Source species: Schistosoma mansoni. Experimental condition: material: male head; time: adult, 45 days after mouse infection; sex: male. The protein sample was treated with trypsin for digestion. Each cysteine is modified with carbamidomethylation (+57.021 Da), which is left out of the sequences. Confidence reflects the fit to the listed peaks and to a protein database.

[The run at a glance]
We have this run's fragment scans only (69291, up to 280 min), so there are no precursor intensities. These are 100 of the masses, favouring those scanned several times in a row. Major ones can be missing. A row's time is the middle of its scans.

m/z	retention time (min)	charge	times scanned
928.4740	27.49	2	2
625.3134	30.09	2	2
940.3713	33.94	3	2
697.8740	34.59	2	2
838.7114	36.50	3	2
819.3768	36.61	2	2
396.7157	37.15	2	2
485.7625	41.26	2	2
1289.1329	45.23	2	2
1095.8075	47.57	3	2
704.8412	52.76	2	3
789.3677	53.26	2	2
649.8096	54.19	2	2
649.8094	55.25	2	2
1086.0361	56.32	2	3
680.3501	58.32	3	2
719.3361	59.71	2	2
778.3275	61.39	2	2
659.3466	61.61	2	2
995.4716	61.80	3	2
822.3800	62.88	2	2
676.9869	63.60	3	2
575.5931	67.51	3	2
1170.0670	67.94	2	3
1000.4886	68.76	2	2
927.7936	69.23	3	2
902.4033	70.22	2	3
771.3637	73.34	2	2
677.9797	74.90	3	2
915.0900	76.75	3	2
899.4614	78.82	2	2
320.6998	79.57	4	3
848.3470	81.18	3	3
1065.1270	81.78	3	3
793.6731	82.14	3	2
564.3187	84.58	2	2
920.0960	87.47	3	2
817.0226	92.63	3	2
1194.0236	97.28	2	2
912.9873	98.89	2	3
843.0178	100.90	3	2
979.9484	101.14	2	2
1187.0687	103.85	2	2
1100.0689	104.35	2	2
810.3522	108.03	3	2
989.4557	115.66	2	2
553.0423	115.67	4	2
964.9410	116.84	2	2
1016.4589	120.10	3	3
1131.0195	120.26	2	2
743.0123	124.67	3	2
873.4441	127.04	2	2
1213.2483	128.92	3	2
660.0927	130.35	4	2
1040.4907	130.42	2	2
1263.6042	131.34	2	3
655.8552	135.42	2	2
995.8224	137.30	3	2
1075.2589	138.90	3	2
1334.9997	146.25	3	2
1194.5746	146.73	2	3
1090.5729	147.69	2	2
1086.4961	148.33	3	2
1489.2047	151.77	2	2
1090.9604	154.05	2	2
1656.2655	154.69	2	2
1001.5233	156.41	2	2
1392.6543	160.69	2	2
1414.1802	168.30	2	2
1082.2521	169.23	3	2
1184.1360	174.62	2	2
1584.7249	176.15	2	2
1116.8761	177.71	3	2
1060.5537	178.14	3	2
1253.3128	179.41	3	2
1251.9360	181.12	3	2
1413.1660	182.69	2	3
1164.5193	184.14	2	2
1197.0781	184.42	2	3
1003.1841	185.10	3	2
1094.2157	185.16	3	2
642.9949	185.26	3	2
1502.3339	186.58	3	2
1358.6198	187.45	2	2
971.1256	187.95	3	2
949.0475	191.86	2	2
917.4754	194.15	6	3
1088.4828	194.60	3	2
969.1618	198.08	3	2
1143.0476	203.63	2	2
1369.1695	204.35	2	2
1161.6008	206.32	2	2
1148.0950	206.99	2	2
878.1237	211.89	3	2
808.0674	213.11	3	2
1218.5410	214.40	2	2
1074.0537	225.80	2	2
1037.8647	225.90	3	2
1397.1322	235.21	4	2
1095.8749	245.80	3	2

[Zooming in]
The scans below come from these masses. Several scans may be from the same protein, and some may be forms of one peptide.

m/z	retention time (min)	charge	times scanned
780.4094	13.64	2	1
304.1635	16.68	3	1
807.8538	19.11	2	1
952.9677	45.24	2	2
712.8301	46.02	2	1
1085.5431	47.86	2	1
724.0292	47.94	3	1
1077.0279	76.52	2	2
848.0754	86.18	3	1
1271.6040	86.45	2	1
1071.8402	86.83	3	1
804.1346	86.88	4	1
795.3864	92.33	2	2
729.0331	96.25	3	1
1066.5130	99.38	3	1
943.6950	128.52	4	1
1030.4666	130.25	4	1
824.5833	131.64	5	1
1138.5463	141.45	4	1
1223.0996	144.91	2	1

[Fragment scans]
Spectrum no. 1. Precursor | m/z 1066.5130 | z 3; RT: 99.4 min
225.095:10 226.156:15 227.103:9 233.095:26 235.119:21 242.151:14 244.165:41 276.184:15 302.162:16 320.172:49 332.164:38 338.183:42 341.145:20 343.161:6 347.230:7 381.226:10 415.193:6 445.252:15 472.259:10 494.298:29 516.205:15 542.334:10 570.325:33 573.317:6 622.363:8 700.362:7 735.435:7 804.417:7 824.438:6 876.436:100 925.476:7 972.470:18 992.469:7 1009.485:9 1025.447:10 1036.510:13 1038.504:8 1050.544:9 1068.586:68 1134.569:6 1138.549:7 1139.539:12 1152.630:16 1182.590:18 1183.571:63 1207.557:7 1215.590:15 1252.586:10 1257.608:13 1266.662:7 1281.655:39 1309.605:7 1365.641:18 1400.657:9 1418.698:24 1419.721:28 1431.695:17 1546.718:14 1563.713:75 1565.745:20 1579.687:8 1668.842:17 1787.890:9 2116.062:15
Hits: {"ISHPENMESINLGDEIHVEQTENISHPK": 0.90}
From: Protein transport protein sec16 (A0A5K4FBX4)
Fragment matches: [(226.156, "y2-18"), (244.165, "y2"), (320.172, "b3-18"), (338.183, "b3"), (341.145, "int. PEN"), (381.226, "y3"), (824.438, "y7"), (925.476, "y8"), (1025.447, "b9"), (1036.510, "y9-17"), (1182.590, "y10"), (1252.586, "b11"), (1281.655, "y11"), (1365.641, "b12"), (1400.657, "b25-17^2+"), (1418.698, "y12")]

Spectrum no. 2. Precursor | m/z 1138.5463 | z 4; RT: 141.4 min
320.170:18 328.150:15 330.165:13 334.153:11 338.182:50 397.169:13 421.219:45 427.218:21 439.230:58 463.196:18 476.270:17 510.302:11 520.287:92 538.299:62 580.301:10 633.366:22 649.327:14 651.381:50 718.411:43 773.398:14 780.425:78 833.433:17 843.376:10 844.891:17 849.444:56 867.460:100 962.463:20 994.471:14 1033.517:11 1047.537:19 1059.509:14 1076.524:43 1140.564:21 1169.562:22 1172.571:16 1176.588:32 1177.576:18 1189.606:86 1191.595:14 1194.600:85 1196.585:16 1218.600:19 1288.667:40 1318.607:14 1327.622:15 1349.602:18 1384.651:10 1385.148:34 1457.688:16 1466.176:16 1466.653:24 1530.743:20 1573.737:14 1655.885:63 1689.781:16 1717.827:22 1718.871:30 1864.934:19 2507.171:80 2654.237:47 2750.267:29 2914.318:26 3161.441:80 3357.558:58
Hits: {"SIHTVLESPTEPVTEYNFSSNESHFTSELVLNEDNKEVTK": 0.99}
From: Protein transport protein sec16 (A0A5K4FBX4)
Fragment matches: [(320.170, "b3-18"), (328.150, "int. PTE"), (330.165, "int. LES"), (338.182, "b3"), (421.219, "b4-18"), (427.218, "int. LESP"), (439.230, "b4"), (476.270, "y4"), (510.302, "a5"), (520.287, "b5-18"), (538.299, "b5"), (633.366, "b6-18"), (651.381, "b6"), (718.411, "y6"), (780.425, "b7"), (833.433, "y7"), (849.444, "b8-18"), (867.460, "b8"), (962.463, "y8"), (1047.537, "b10-18"), (1059.509, "y9-17"), (1076.524, "y9"), (1172.571, "y10-17"), (1176.588, "b11-18"), (1189.606, "y10"), (1194.600, "b11"), (1288.667, "y11"), (1318.607, "y23-18^2+"), (1327.622, "y23^2+"), (1384.651, "y24^2+"), (1457.688, "y25-17^2+"), (1466.176, "y25^2+"), (1718.871, "y15"), (2507.171, "y22"), (2654.237, "y23"), (2750.267, "y24-18"), (2914.318, "y25-17"), (3161.441, "y27"), (3357.558, "y29")]

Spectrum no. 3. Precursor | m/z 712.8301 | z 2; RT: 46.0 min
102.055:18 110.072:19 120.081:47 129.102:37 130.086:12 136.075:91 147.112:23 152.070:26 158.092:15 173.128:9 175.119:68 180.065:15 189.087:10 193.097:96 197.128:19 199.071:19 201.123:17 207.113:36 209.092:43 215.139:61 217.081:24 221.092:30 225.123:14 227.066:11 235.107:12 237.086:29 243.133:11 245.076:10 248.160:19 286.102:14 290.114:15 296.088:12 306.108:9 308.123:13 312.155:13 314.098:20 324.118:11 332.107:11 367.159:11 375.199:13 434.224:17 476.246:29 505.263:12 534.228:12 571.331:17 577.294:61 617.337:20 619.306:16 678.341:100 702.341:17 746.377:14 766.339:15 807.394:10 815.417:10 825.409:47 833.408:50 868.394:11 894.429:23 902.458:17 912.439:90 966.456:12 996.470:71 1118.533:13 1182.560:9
Hits: {"ELSESLM[Oxidation]NAGETK": 0.90}
From: Protein transport protein sec16 (A0A5K4FBX4)
Fragment matches: [(102.055, "a1"), (129.102, "y1-18"), (130.086, "y1-17"), (147.112, "y1"), (215.139, "a2"), (225.123, "b2-18"), (243.133, "b2"), (248.160, "y2"), (312.155, "b3-18"), (434.224, "y4"), (505.263, "y5"), (619.306, "y6"), (702.341, "y7-64"), (766.339, "y7"), (902.458, "y9-64"), (966.456, "y9"), (1118.533, "y11-64")]
Apparently also in the isolation window: EDSVYSESQINR (2+), giving y1 175.119, b2 245.076, b3 332.107, y5 617.337, y6 746.377, y7 833.408, y8 996.470

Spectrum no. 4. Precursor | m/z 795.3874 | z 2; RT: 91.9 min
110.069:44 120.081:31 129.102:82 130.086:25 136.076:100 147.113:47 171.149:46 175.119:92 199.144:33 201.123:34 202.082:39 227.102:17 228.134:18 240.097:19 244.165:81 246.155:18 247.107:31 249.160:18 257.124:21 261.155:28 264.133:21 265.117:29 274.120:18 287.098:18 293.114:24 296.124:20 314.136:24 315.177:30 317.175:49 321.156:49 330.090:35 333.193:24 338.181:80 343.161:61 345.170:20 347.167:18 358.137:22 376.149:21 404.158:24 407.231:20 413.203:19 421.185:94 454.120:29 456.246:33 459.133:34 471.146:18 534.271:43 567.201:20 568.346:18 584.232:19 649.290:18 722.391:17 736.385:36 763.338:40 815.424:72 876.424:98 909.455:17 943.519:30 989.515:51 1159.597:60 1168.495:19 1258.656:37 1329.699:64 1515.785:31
Hits: unassigned

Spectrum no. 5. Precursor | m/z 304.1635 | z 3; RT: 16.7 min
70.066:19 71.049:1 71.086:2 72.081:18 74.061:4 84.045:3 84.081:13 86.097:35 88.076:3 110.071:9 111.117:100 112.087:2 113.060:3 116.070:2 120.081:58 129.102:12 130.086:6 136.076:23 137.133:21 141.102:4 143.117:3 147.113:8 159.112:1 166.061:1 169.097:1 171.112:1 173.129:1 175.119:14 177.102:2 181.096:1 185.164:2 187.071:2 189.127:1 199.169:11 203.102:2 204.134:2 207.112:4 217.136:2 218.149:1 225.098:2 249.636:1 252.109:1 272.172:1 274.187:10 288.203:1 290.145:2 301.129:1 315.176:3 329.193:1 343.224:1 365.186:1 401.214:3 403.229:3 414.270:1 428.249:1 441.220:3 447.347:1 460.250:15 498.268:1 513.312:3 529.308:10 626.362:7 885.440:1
Hits: unknown

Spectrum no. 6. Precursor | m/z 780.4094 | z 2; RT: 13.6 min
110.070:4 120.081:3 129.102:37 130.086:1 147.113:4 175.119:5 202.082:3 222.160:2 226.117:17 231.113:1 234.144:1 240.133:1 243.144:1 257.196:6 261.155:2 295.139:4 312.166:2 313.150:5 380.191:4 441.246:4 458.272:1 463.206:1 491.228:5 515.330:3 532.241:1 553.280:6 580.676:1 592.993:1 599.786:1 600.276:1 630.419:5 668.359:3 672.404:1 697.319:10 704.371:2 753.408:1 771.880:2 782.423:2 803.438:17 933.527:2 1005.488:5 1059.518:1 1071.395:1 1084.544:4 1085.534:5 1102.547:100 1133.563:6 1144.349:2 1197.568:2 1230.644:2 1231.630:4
Hits: {"SNKKPSDVGGTTVNR": 0.99}
From: Protein transport protein sec16 (A0A5K4FBX4)
Fragment matches: [(175.119, "y1"), (202.082, "b2"), (243.144, "int. NK"), (257.196, "int. KK"), (312.166, "b3-18"), (313.150, "b3-17"), (441.246, "b4-17"), (458.272, "b4"), (704.371, "y7"), (803.438, "y8"), (1005.488, "y10"), (1084.544, "y11-18"), (1102.547, "y11"), (1230.644, "y12")]

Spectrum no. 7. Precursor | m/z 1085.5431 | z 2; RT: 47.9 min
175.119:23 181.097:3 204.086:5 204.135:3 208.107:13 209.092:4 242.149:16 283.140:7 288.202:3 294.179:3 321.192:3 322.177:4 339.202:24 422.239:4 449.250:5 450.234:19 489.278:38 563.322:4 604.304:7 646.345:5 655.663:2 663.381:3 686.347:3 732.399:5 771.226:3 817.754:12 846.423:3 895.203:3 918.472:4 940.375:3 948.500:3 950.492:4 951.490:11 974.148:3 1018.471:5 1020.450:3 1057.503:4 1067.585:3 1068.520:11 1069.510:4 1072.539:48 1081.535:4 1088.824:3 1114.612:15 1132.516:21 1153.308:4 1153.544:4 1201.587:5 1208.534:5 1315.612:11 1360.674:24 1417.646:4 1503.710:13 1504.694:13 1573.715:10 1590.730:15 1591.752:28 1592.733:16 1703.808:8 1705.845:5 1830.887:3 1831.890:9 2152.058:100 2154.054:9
Hits: {"QPIQISSTNEPENKDNVTR": 0.99}
From: Protein transport protein sec16 (A0A5K4FBX4)
Fragment matches: [(175.119, "y1"), (208.107, "b2-18"), (209.092, "b2-17"), (242.149, "int. IQ"), (321.192, "b3-18"), (322.177, "b3-17"), (339.202, "b3"), (449.250, "b4-18"), (450.234, "b4-17"), (489.278, "y4"), (563.322, "b5-17"), (604.304, "y5"), (732.399, "y6"), (951.490, "b9-18"), (1072.539, "y9"), (1201.587, "y10"), (1315.612, "y11"), (1503.710, "y13"), (1573.715, "y14-17"), (1590.730, "y14"), (1703.808, "y15"), (1831.890, "y16")]

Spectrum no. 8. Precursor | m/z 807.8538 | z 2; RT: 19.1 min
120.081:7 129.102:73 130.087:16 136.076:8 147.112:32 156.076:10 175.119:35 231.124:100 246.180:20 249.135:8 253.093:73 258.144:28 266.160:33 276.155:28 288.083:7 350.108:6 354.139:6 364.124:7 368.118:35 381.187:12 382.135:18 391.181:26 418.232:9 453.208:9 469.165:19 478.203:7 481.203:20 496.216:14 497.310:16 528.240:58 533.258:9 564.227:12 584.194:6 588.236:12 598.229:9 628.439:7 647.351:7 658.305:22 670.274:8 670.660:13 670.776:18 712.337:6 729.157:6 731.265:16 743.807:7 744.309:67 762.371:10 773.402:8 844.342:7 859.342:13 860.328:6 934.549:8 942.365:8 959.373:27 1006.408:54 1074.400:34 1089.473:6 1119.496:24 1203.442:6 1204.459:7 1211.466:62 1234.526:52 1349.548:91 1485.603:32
Hits: {"KHDDIFDSEHDEK": 0.99}
From: Protein transport protein sec16 (A0A5K4FBX4)
Fragment matches: [(120.081, "imm. F"), (129.102, "y1-18"), (130.087, "y1-17"), (147.112, "y1"), (249.135, "b2-17"), (253.093, "int. HD"), (258.144, "y2-18"), (266.160, "b2"), (276.155, "y2"), (354.139, "int. SEH"), (364.124, "int. EHD-18"), (368.118, "int. HDD"), (381.187, "b3"), (382.135, "int. EHD"), (391.181, "y3"), (469.165, "int. DSEH"), (478.203, "b4-18"), (481.203, "int. HDDI"), (496.216, "b4"), (528.240, "y4"), (670.274, "b11^2+"), (743.807, "y12^2+"), (744.309, "y6"), (859.342, "y7"), (1006.408, "y8"), (1119.496, "y9"), (1234.526, "y10"), (1349.548, "y11")]

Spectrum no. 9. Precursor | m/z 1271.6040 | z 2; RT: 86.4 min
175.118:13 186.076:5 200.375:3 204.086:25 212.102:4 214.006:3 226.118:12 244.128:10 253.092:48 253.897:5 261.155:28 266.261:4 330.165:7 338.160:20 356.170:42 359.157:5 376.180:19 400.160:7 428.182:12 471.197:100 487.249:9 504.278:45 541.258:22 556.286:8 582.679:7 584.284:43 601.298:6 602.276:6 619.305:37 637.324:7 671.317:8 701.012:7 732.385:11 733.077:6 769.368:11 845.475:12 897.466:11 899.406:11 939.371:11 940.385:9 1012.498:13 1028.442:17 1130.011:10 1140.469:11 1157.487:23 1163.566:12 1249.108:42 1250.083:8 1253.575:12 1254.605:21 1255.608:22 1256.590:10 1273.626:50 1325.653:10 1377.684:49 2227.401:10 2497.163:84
Hits: {"AFHDLSNNEELPNSELIDKDNK": 0.99}
From: Protein transport protein sec16 (A0A5K4FBX4)
Fragment matches: [(212.102, "int. PN"), (244.128, "y2-17"), (253.092, "int. HD"), (261.155, "y2"), (330.165, "int. SEL"), (338.160, "b3-18"), (356.170, "b3"), (359.157, "y3-17"), (376.180, "y3"), (400.160, "int. FHD"), (471.197, "b4"), (487.249, "y4-17"), (504.278, "y4"), (541.258, "int. PNSEL"), (556.286, "a5"), (584.284, "b5"), (601.298, "y5-18"), (602.276, "y5-17"), (619.305, "y5"), (671.317, "b6"), (732.385, "y6"), (845.475, "y7"), (899.406, "b8"), (1028.442, "b9"), (1140.469, "b10-17"), (1157.487, "b10"), (1255.608, "y11-17")]

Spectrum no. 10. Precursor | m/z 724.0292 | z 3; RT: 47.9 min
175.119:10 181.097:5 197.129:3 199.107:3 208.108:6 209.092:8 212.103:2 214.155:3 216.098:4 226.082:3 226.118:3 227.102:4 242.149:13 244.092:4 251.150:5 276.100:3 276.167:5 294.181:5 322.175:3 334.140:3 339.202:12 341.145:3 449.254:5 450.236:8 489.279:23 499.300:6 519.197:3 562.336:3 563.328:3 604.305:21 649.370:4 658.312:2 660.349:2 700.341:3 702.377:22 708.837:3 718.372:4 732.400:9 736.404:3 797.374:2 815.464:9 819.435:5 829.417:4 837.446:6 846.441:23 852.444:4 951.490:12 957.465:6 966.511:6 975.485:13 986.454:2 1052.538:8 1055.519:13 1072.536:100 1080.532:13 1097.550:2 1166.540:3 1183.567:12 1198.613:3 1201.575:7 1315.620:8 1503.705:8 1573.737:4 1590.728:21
The same neutral mass as scan 7, at another charge and at about the same time. The peaks in common include scan 7's y4, y5, y6, y9, y10, y11, y13 and y14.
Hits: {"QPIQISSTNEPENKDNVTR": 0.99}
From: Protein transport protein sec16 (A0A5K4FBX4)
Fragment matches: [(175.119, "y1"), (199.107, "int. EP-28"), (208.108, "b2-18"), (209.092, "b2-17"), (214.155, "int. IQ-28"), (216.098, "int. TN"), (226.082, "int. NE-18"), (226.118, "b2"), (227.102, "int. EP"), (242.149, "int. IQ"), (244.092, "int. NE"), (276.167, "y2"), (322.175, "b3-17"), (339.202, "b3"), (341.145, "int. NEP"), (449.254, "b4-18"), (450.236, "b4-17"), (489.279, "y4"), (562.336, "b5-18"), (604.305, "y5"), (649.370, "b6-18"), (658.312, "y11^2+"), (708.837, "y12^2+"), (732.400, "y6"), (736.404, "b7-18"), (829.417, "y7-17"), (837.446, "b8-18"), (846.441, "y7"), (951.490, "b9-18"), (957.465, "y8-18"), (975.485, "y8"), (1055.519, "y9-17"), (1072.536, "y9"), (1080.532, "b10-18"), (1183.567, "y10-18"), (1201.575, "y10"), (1315.620, "y11"), (1503.705, "y13"), (1590.728, "y14")]

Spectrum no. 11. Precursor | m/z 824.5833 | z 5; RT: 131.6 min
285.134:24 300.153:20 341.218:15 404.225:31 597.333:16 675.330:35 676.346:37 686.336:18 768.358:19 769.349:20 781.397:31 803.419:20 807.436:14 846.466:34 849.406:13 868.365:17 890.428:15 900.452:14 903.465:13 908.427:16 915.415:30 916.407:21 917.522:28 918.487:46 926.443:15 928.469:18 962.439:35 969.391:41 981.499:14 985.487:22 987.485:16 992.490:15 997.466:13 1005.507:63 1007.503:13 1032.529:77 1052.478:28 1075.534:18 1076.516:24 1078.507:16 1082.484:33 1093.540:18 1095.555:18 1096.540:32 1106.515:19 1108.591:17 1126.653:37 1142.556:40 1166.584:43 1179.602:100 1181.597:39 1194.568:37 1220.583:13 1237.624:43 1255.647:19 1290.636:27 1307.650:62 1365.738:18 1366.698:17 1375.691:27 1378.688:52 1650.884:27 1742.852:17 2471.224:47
Hits: {"DQNGFFDSTQHHFEDKTDLLKEDDIHSEITGEEIK with an M+1 precursor": 0.30, "DQN[Deamidated]GFFDSTQHHFEDKTDLLKEDDIHSEITGEEIK": 0.25, "another sequence or form": 0.45}
A deamidated peptide is hard to tell from a heavier isotope of the unmodified one.
From: Protein transport protein sec16 (A0A5K4FBX4), if the peptide is right
Fragment matches (best match): [(676.346, "y6"), (900.452, "y8-18"), (918.487, "y8"), (928.469, "y16^2+"), (987.485, "y9-18"), (1005.507, "y9"), (1142.556, "y10"), (1237.624, "y11-18"), (1255.647, "y11"), (1742.852, "y15")]

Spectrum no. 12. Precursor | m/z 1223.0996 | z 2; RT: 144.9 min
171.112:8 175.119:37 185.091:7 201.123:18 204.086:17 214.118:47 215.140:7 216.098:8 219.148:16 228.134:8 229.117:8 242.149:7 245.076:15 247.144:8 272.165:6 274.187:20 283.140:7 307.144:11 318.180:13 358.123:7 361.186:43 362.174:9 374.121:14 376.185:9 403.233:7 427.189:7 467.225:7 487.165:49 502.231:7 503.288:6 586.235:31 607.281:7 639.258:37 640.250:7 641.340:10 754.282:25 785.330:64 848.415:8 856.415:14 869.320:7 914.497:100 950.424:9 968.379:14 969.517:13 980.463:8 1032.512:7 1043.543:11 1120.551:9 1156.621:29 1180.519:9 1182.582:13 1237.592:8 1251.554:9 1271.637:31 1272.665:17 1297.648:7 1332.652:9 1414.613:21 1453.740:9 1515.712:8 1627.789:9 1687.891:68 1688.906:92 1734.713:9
Hits: {"VNFVETENTLDNVISEHVEQK with an M+1 precursor": 0.60, "another sequence or form": 0.40}
From: Protein transport protein sec16 (A0A5K4FBX4), if the peptide is right
Fragment matches: [(214.118, "b2"), (361.186, "b3"), (503.288, "y4"), (856.415, "y7"), (969.517, "y8"), (1297.648, "y11")]

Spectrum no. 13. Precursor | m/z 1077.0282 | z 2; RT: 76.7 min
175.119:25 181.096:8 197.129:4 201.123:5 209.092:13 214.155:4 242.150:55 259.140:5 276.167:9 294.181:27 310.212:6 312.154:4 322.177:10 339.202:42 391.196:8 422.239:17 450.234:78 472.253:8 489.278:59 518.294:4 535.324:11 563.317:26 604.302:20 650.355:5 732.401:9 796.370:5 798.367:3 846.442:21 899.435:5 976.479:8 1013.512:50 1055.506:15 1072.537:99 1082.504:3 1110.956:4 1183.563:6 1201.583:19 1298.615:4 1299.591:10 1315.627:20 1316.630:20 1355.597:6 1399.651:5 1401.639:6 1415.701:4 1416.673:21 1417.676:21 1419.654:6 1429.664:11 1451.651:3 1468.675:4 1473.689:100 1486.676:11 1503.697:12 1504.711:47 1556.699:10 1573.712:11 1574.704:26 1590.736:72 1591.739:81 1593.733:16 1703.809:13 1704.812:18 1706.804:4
Relative to scan 10, the neutral mass is about 17.02 Da lighter. The peaks in common include that scan's y5, y6, y7, y9, y10, y11, y13 and y14. Shifted by that mass: scan 10's b2 to 209.092, b3 to 322.177.
Hits: {"[Gln->pyro-Glu]-QPIQISSTNEPENKDNVTR": 0.99}
From: Protein transport protein sec16 (A0A5K4FBX4)
Fragment matches: [(175.119, "y1"), (181.096, "a2"), (201.123, "int. IS"), (209.092, "b2"), (214.155, "int. IQ-28"), (242.150, "int. IQ"), (259.140, "y2-17"), (276.167, "y2"), (294.181, "a3"), (322.177, "b3"), (339.202, "int. PIQ"), (422.239, "a4"), (450.234, "b4"), (472.253, "y4-17"), (489.278, "y4"), (535.324, "a5"), (563.317, "b5"), (604.302, "y5"), (650.355, "b6"), (732.401, "y6"), (846.442, "y7"), (1055.506, "y9-17"), (1072.537, "y9"), (1183.563, "y10-18"), (1201.583, "y10"), (1315.627, "y11"), (1316.630, "y11 isotope"), (1399.651, "y12-17"), (1416.673, "y12"), (1417.676, "y12 isotope"), (1486.676, "y13-17"), (1503.697, "y13"), (1573.712, "y14-17"), (1590.736, "y14"), (1591.739, "y14 isotope"), (1703.809, "y15"), (1704.812, "y15 isotope")]

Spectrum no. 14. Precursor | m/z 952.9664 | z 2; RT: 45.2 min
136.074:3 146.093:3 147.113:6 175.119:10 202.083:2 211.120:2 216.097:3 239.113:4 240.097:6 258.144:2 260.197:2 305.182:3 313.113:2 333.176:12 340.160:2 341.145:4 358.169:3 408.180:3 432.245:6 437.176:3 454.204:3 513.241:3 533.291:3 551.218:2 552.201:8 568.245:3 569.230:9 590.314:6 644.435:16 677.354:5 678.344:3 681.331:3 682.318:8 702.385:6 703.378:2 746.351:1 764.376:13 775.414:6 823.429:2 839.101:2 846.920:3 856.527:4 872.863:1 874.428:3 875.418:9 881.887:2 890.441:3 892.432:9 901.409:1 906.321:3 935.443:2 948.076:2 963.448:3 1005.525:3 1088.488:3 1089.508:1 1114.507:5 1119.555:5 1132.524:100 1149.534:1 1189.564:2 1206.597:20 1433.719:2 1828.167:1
Hits: {"QQTNNISNIQSSGTVGEK": 0.99}
From: Protein transport protein sec16 (A0A5K4FBX4)
Fragment matches: [(147.113, "y1"), (202.083, "int. SN"), (216.097, "int. TN"), (239.113, "b2-18"), (240.097, "b2-17"), (258.144, "y2-18"), (333.176, "y3"), (340.160, "b3-18"), (341.145, "b3-17"), (358.169, "b3"), (432.245, "y4"), (454.204, "b4-18"), (533.291, "y5"), (568.245, "b5-18"), (569.230, "b5-17"), (590.314, "y6"), (677.354, "y7"), (681.331, "b6-18"), (682.318, "b6-17"), (764.376, "y8"), (874.428, "y9-18"), (875.418, "y9-17"), (892.432, "y9"), (1005.525, "y10"), (1119.555, "y11"), (1189.564, "y12-17"), (1206.597, "y12"), (1433.719, "y14")]

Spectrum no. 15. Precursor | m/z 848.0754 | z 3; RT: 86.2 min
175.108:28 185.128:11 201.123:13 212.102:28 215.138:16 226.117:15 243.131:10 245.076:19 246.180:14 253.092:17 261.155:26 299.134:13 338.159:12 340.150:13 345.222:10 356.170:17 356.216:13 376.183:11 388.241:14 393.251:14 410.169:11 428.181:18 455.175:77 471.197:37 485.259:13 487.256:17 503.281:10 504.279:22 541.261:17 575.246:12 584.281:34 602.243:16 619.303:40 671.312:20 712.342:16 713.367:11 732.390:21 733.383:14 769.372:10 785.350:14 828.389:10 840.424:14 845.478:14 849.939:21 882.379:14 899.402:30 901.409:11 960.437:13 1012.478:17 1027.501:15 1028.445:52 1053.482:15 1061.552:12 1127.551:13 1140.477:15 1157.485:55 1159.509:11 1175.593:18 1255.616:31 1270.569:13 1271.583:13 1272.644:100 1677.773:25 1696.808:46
Same neutral mass as scan 9, in a different charge state and at about the same time. Recurring here: scan 9's b9, b10, y2, y3, y4, y5, y6 and y7.
Hits: {"AFHDLSNNEELPNSELIDKDNK": 0.99}
From: Protein transport protein sec16 (A0A5K4FBX4)
Fragment matches: [(201.123, "int. LS"), (212.102, "int. PN"), (253.092, "int. HD"), (261.155, "y2"), (299.134, "int. PNS"), (338.159, "b3-18"), (356.170, "b3"), (356.216, "int. ELI"), (376.183, "y3"), (471.197, "b4"), (487.256, "y4-17"), (504.279, "y4"), (541.261, "int. PNSEL"), (584.281, "b5"), (619.303, "y5"), (671.312, "b6"), (732.390, "y6"), (785.350, "b7"), (845.478, "y7"), (882.379, "b8-17"), (899.402, "b8"), (1027.501, "y18-18^2+"), (1028.445, "b9"), (1061.552, "y9"), (1140.477, "b10-17"), (1157.485, "b10"), (1175.593, "y10"), (1255.616, "y11-17"), (1270.569, "b11"), (1271.583, "b11 isotope"), (1272.644, "y11")]

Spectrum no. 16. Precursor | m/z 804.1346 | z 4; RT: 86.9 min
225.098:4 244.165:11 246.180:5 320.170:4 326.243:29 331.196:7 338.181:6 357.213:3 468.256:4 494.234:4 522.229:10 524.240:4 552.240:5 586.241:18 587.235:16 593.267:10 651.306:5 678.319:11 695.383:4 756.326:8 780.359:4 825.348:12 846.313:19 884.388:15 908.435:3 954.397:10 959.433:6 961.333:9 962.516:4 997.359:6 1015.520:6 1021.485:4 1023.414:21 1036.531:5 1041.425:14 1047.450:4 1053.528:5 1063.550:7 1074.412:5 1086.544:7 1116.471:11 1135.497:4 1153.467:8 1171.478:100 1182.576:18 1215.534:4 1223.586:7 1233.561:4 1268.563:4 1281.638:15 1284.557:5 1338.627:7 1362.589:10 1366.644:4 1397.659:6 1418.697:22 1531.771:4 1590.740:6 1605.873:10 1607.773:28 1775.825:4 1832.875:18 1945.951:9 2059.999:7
Against scan 1, the neutral mass is about 15.99 Da heavier. Shared peaks include scan 1's b3, y2, y10, y11 and y12. Moved by the same mass: that scan's b9 to 1041.425, b11 to 1268.563.
Hits: {"ISHPENM[Oxidation]ESINLGDEIHVEQTENISHPK": 0.99}
From: Protein transport protein sec16 (A0A5K4FBX4)
Fragment matches: [(244.165, "y2"), (320.170, "b3-18"), (338.181, "b3"), (468.256, "y4"), (494.234, "int. HVEQ"), (678.319, "b6"), (695.383, "y6"), (825.348, "b7"), (908.435, "y8-17"), (954.397, "b8"), (1021.485, "y18-18^2+"), (1023.414, "b9-18"), (1041.425, "b9"), (1053.528, "y9"), (1182.576, "y10"), (1268.563, "b11"), (1281.638, "y11"), (1418.697, "y12"), (1531.771, "y13"), (1832.875, "y16"), (1945.951, "y17"), (2059.999, "y18")]

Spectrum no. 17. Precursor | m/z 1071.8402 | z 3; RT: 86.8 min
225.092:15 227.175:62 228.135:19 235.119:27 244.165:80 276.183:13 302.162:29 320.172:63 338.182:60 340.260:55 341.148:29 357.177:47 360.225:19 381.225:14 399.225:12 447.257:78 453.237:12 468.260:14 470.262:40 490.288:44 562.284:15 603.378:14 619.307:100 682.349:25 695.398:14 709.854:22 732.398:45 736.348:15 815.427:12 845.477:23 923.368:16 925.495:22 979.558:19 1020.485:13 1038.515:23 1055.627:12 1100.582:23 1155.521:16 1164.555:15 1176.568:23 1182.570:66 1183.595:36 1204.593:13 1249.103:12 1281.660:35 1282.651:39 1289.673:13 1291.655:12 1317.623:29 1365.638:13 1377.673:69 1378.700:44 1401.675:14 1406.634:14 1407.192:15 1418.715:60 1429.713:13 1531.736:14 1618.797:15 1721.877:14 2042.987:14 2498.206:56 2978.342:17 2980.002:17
The same neutral mass as scan 16, at another charge and at about the same time. The peaks in common include that scan's b3, y2, y4, y10, y11 and y12.
Hits: {"ISHPENM[Oxidation]ESINLGDEIHVEQTENISHPK": 0.90}
From: Protein transport protein sec16 (A0A5K4FBX4)
Fragment matches: [(244.165, "y2"), (320.172, "b3-18"), (338.182, "b3"), (341.148, "int. PEN"), (357.177, "int. VEQ"), (381.225, "y3"), (468.260, "y4"), (709.854, "y12^2+"), (1164.555, "y10-18"), (1182.570, "y10"), (1281.660, "y11"), (1401.675, "y12-17"), (1418.715, "y12"), (2042.987, "y18-17")]

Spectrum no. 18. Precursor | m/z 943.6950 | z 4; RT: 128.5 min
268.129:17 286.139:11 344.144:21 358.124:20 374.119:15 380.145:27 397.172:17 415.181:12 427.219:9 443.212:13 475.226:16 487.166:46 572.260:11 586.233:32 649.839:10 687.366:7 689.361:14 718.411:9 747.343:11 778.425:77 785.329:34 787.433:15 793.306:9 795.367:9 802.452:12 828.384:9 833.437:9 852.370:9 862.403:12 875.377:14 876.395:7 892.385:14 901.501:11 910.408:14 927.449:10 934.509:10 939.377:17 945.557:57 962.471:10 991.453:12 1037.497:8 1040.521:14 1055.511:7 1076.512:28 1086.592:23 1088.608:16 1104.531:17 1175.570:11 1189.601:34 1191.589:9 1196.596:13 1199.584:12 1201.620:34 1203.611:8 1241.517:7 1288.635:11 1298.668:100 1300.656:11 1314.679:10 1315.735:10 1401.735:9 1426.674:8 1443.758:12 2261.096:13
Relative to scan 2, the neutral mass is about 779.41 Da lighter. Shared peaks include scan 2's y6, y7, y8, y9 and y10.
Hits: {"SPTEPVTEYNFSSNESHFTSELVLNEDNKEVTK": 0.90}
From: Protein transport protein sec16 (A0A5K4FBX4)
Fragment matches: [(268.129, "b3-18"), (286.139, "b3"), (397.172, "b4-18"), (415.181, "b4"), (718.411, "y6"), (833.437, "y7"), (962.471, "y8"), (1076.512, "y9"), (1189.601, "y10"), (1401.735, "y12")]

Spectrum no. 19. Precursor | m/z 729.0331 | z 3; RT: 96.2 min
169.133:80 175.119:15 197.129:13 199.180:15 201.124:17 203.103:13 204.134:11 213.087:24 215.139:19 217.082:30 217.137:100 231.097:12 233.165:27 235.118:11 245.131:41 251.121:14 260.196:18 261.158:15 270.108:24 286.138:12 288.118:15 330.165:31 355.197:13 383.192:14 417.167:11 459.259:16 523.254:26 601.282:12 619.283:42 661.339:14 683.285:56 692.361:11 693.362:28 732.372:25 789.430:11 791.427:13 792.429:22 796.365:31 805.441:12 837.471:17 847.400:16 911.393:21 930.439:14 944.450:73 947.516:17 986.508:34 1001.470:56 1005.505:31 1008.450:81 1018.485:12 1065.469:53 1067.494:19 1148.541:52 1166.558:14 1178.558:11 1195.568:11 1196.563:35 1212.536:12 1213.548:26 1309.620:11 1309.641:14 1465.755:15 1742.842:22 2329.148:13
Hits: {"TDLLKEDDIHSEITGEEIK": 0.90}
From: Protein transport protein sec16 (A0A5K4FBX4)
Fragment matches: [(217.082, "b2"), (260.196, "y2"), (330.165, "b3"), (789.430, "y7"), (930.439, "b8"), (1005.505, "y9"), (1742.842, "y15")]

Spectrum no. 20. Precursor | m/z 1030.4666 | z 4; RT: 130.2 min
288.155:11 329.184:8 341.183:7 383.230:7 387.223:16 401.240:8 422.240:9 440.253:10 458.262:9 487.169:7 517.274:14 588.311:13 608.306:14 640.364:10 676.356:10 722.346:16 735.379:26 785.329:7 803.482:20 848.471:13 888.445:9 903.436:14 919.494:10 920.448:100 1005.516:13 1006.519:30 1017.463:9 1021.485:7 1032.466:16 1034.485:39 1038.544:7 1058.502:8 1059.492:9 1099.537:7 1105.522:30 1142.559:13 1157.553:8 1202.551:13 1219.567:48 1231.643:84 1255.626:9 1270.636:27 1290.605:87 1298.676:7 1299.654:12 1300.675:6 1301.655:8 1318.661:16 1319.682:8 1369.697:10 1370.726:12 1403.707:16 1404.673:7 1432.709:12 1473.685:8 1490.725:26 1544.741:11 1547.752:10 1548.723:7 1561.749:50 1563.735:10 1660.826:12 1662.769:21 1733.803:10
Hits: {"DQN[Deamidated]GFFDSTQHHFEDKTDLLKEDDIHSEITGEEIK": 0.50, "another sequence or form": 0.50}
From: Protein transport protein sec16 (A0A5K4FBX4), if the peptide is right
Fragment matches: [(288.155, "y5^2+"), (676.356, "y6"), (1005.516, "y9"), (1142.559, "y10"), (1270.636, "y22-17^2+"), (1544.741, "y26-18^2+")]

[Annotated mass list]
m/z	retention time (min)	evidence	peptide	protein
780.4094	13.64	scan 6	SNKKPSDVGGTTVNR	Protein transport protein sec16 (A0A5K4FBX4)
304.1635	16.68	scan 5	no label	-
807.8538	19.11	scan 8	KHDDIFDSEHDEK	Protein transport protein sec16 (A0A5K4FBX4)
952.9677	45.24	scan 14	QQTNNISNIQSSGTVGEK	Protein transport protein sec16 (A0A5K4FBX4)
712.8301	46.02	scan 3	ELSESLM[Oxidation]NAGETK	Protein transport protein sec16 (A0A5K4FBX4)
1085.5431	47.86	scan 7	QPIQISSTNEPENKDNVTR	Protein transport protein sec16 (A0A5K4FBX4)
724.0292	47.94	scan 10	QPIQISSTNEPENKDNVTR	Protein transport protein sec16 (A0A5K4FBX4)
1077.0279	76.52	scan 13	[Gln->pyro-Glu]-QPIQISSTNEPENKDNVTR	Protein transport protein sec16 (A0A5K4FBX4)
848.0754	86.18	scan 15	AFHDLSNNEELPNSELIDKDNK	Protein transport protein sec16 (A0A5K4FBX4)
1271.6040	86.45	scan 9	AFHDLSNNEELPNSELIDKDNK	Protein transport protein sec16 (A0A5K4FBX4)
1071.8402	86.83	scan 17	ISHPENM[Oxidation]ESINLGDEIHVEQTENISHPK	Protein transport protein sec16 (A0A5K4FBX4)
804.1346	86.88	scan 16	ISHPENM[Oxidation]ESINLGDEIHVEQTENISHPK	Protein transport protein sec16 (A0A5K4FBX4)
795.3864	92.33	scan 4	no label	-
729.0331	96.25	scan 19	TDLLKEDDIHSEITGEEIK	Protein transport protein sec16 (A0A5K4FBX4)
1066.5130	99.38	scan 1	ISHPENMESINLGDEIHVEQTENISHPK	Protein transport protein sec16 (A0A5K4FBX4)
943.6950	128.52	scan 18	SPTEPVTEYNFSSNESHFTSELVLNEDNKEVTK	Protein transport protein sec16 (A0A5K4FBX4)
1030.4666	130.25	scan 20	DQN[Deamidated]GFFDSTQHHFEDKTDLLKEDDIHSEITGEEIK (uncertain)	Protein transport protein sec16 (A0A5K4FBX4), if the peptide is right
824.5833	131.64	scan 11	DQNGFFDSTQHHFEDKTDLLKEDDIHSEITGEEIK with an M+1 precursor (only a guess)	Protein transport protein sec16 (A0A5K4FBX4), if the peptide is right
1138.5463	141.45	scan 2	SIHTVLESPTEPVTEYNFSSNESHFTSELVLNEDNKEVTK	Protein transport protein sec16 (A0A5K4FBX4)
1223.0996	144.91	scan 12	VNFVETENTLDNVISEHVEQK with an M+1 precursor (uncertain)	Protein transport protein sec16 (A0A5K4FBX4), if the peptide is right

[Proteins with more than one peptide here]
- Scans 1, 2, 3, 6, 7, 8, 9, 10, 13, 14, 15, 16, 17, 18 and 19: 10 peptides of Protein transport protein sec16 (A0A5K4FBX4). These scans cover residues 34-48, 69-81, 128-146, 241-259, 350-367, 388-409, 440-452, 535-562 and 1049-1088 of its 1281 residues. Scans 11, 12 and 20 may belong here too.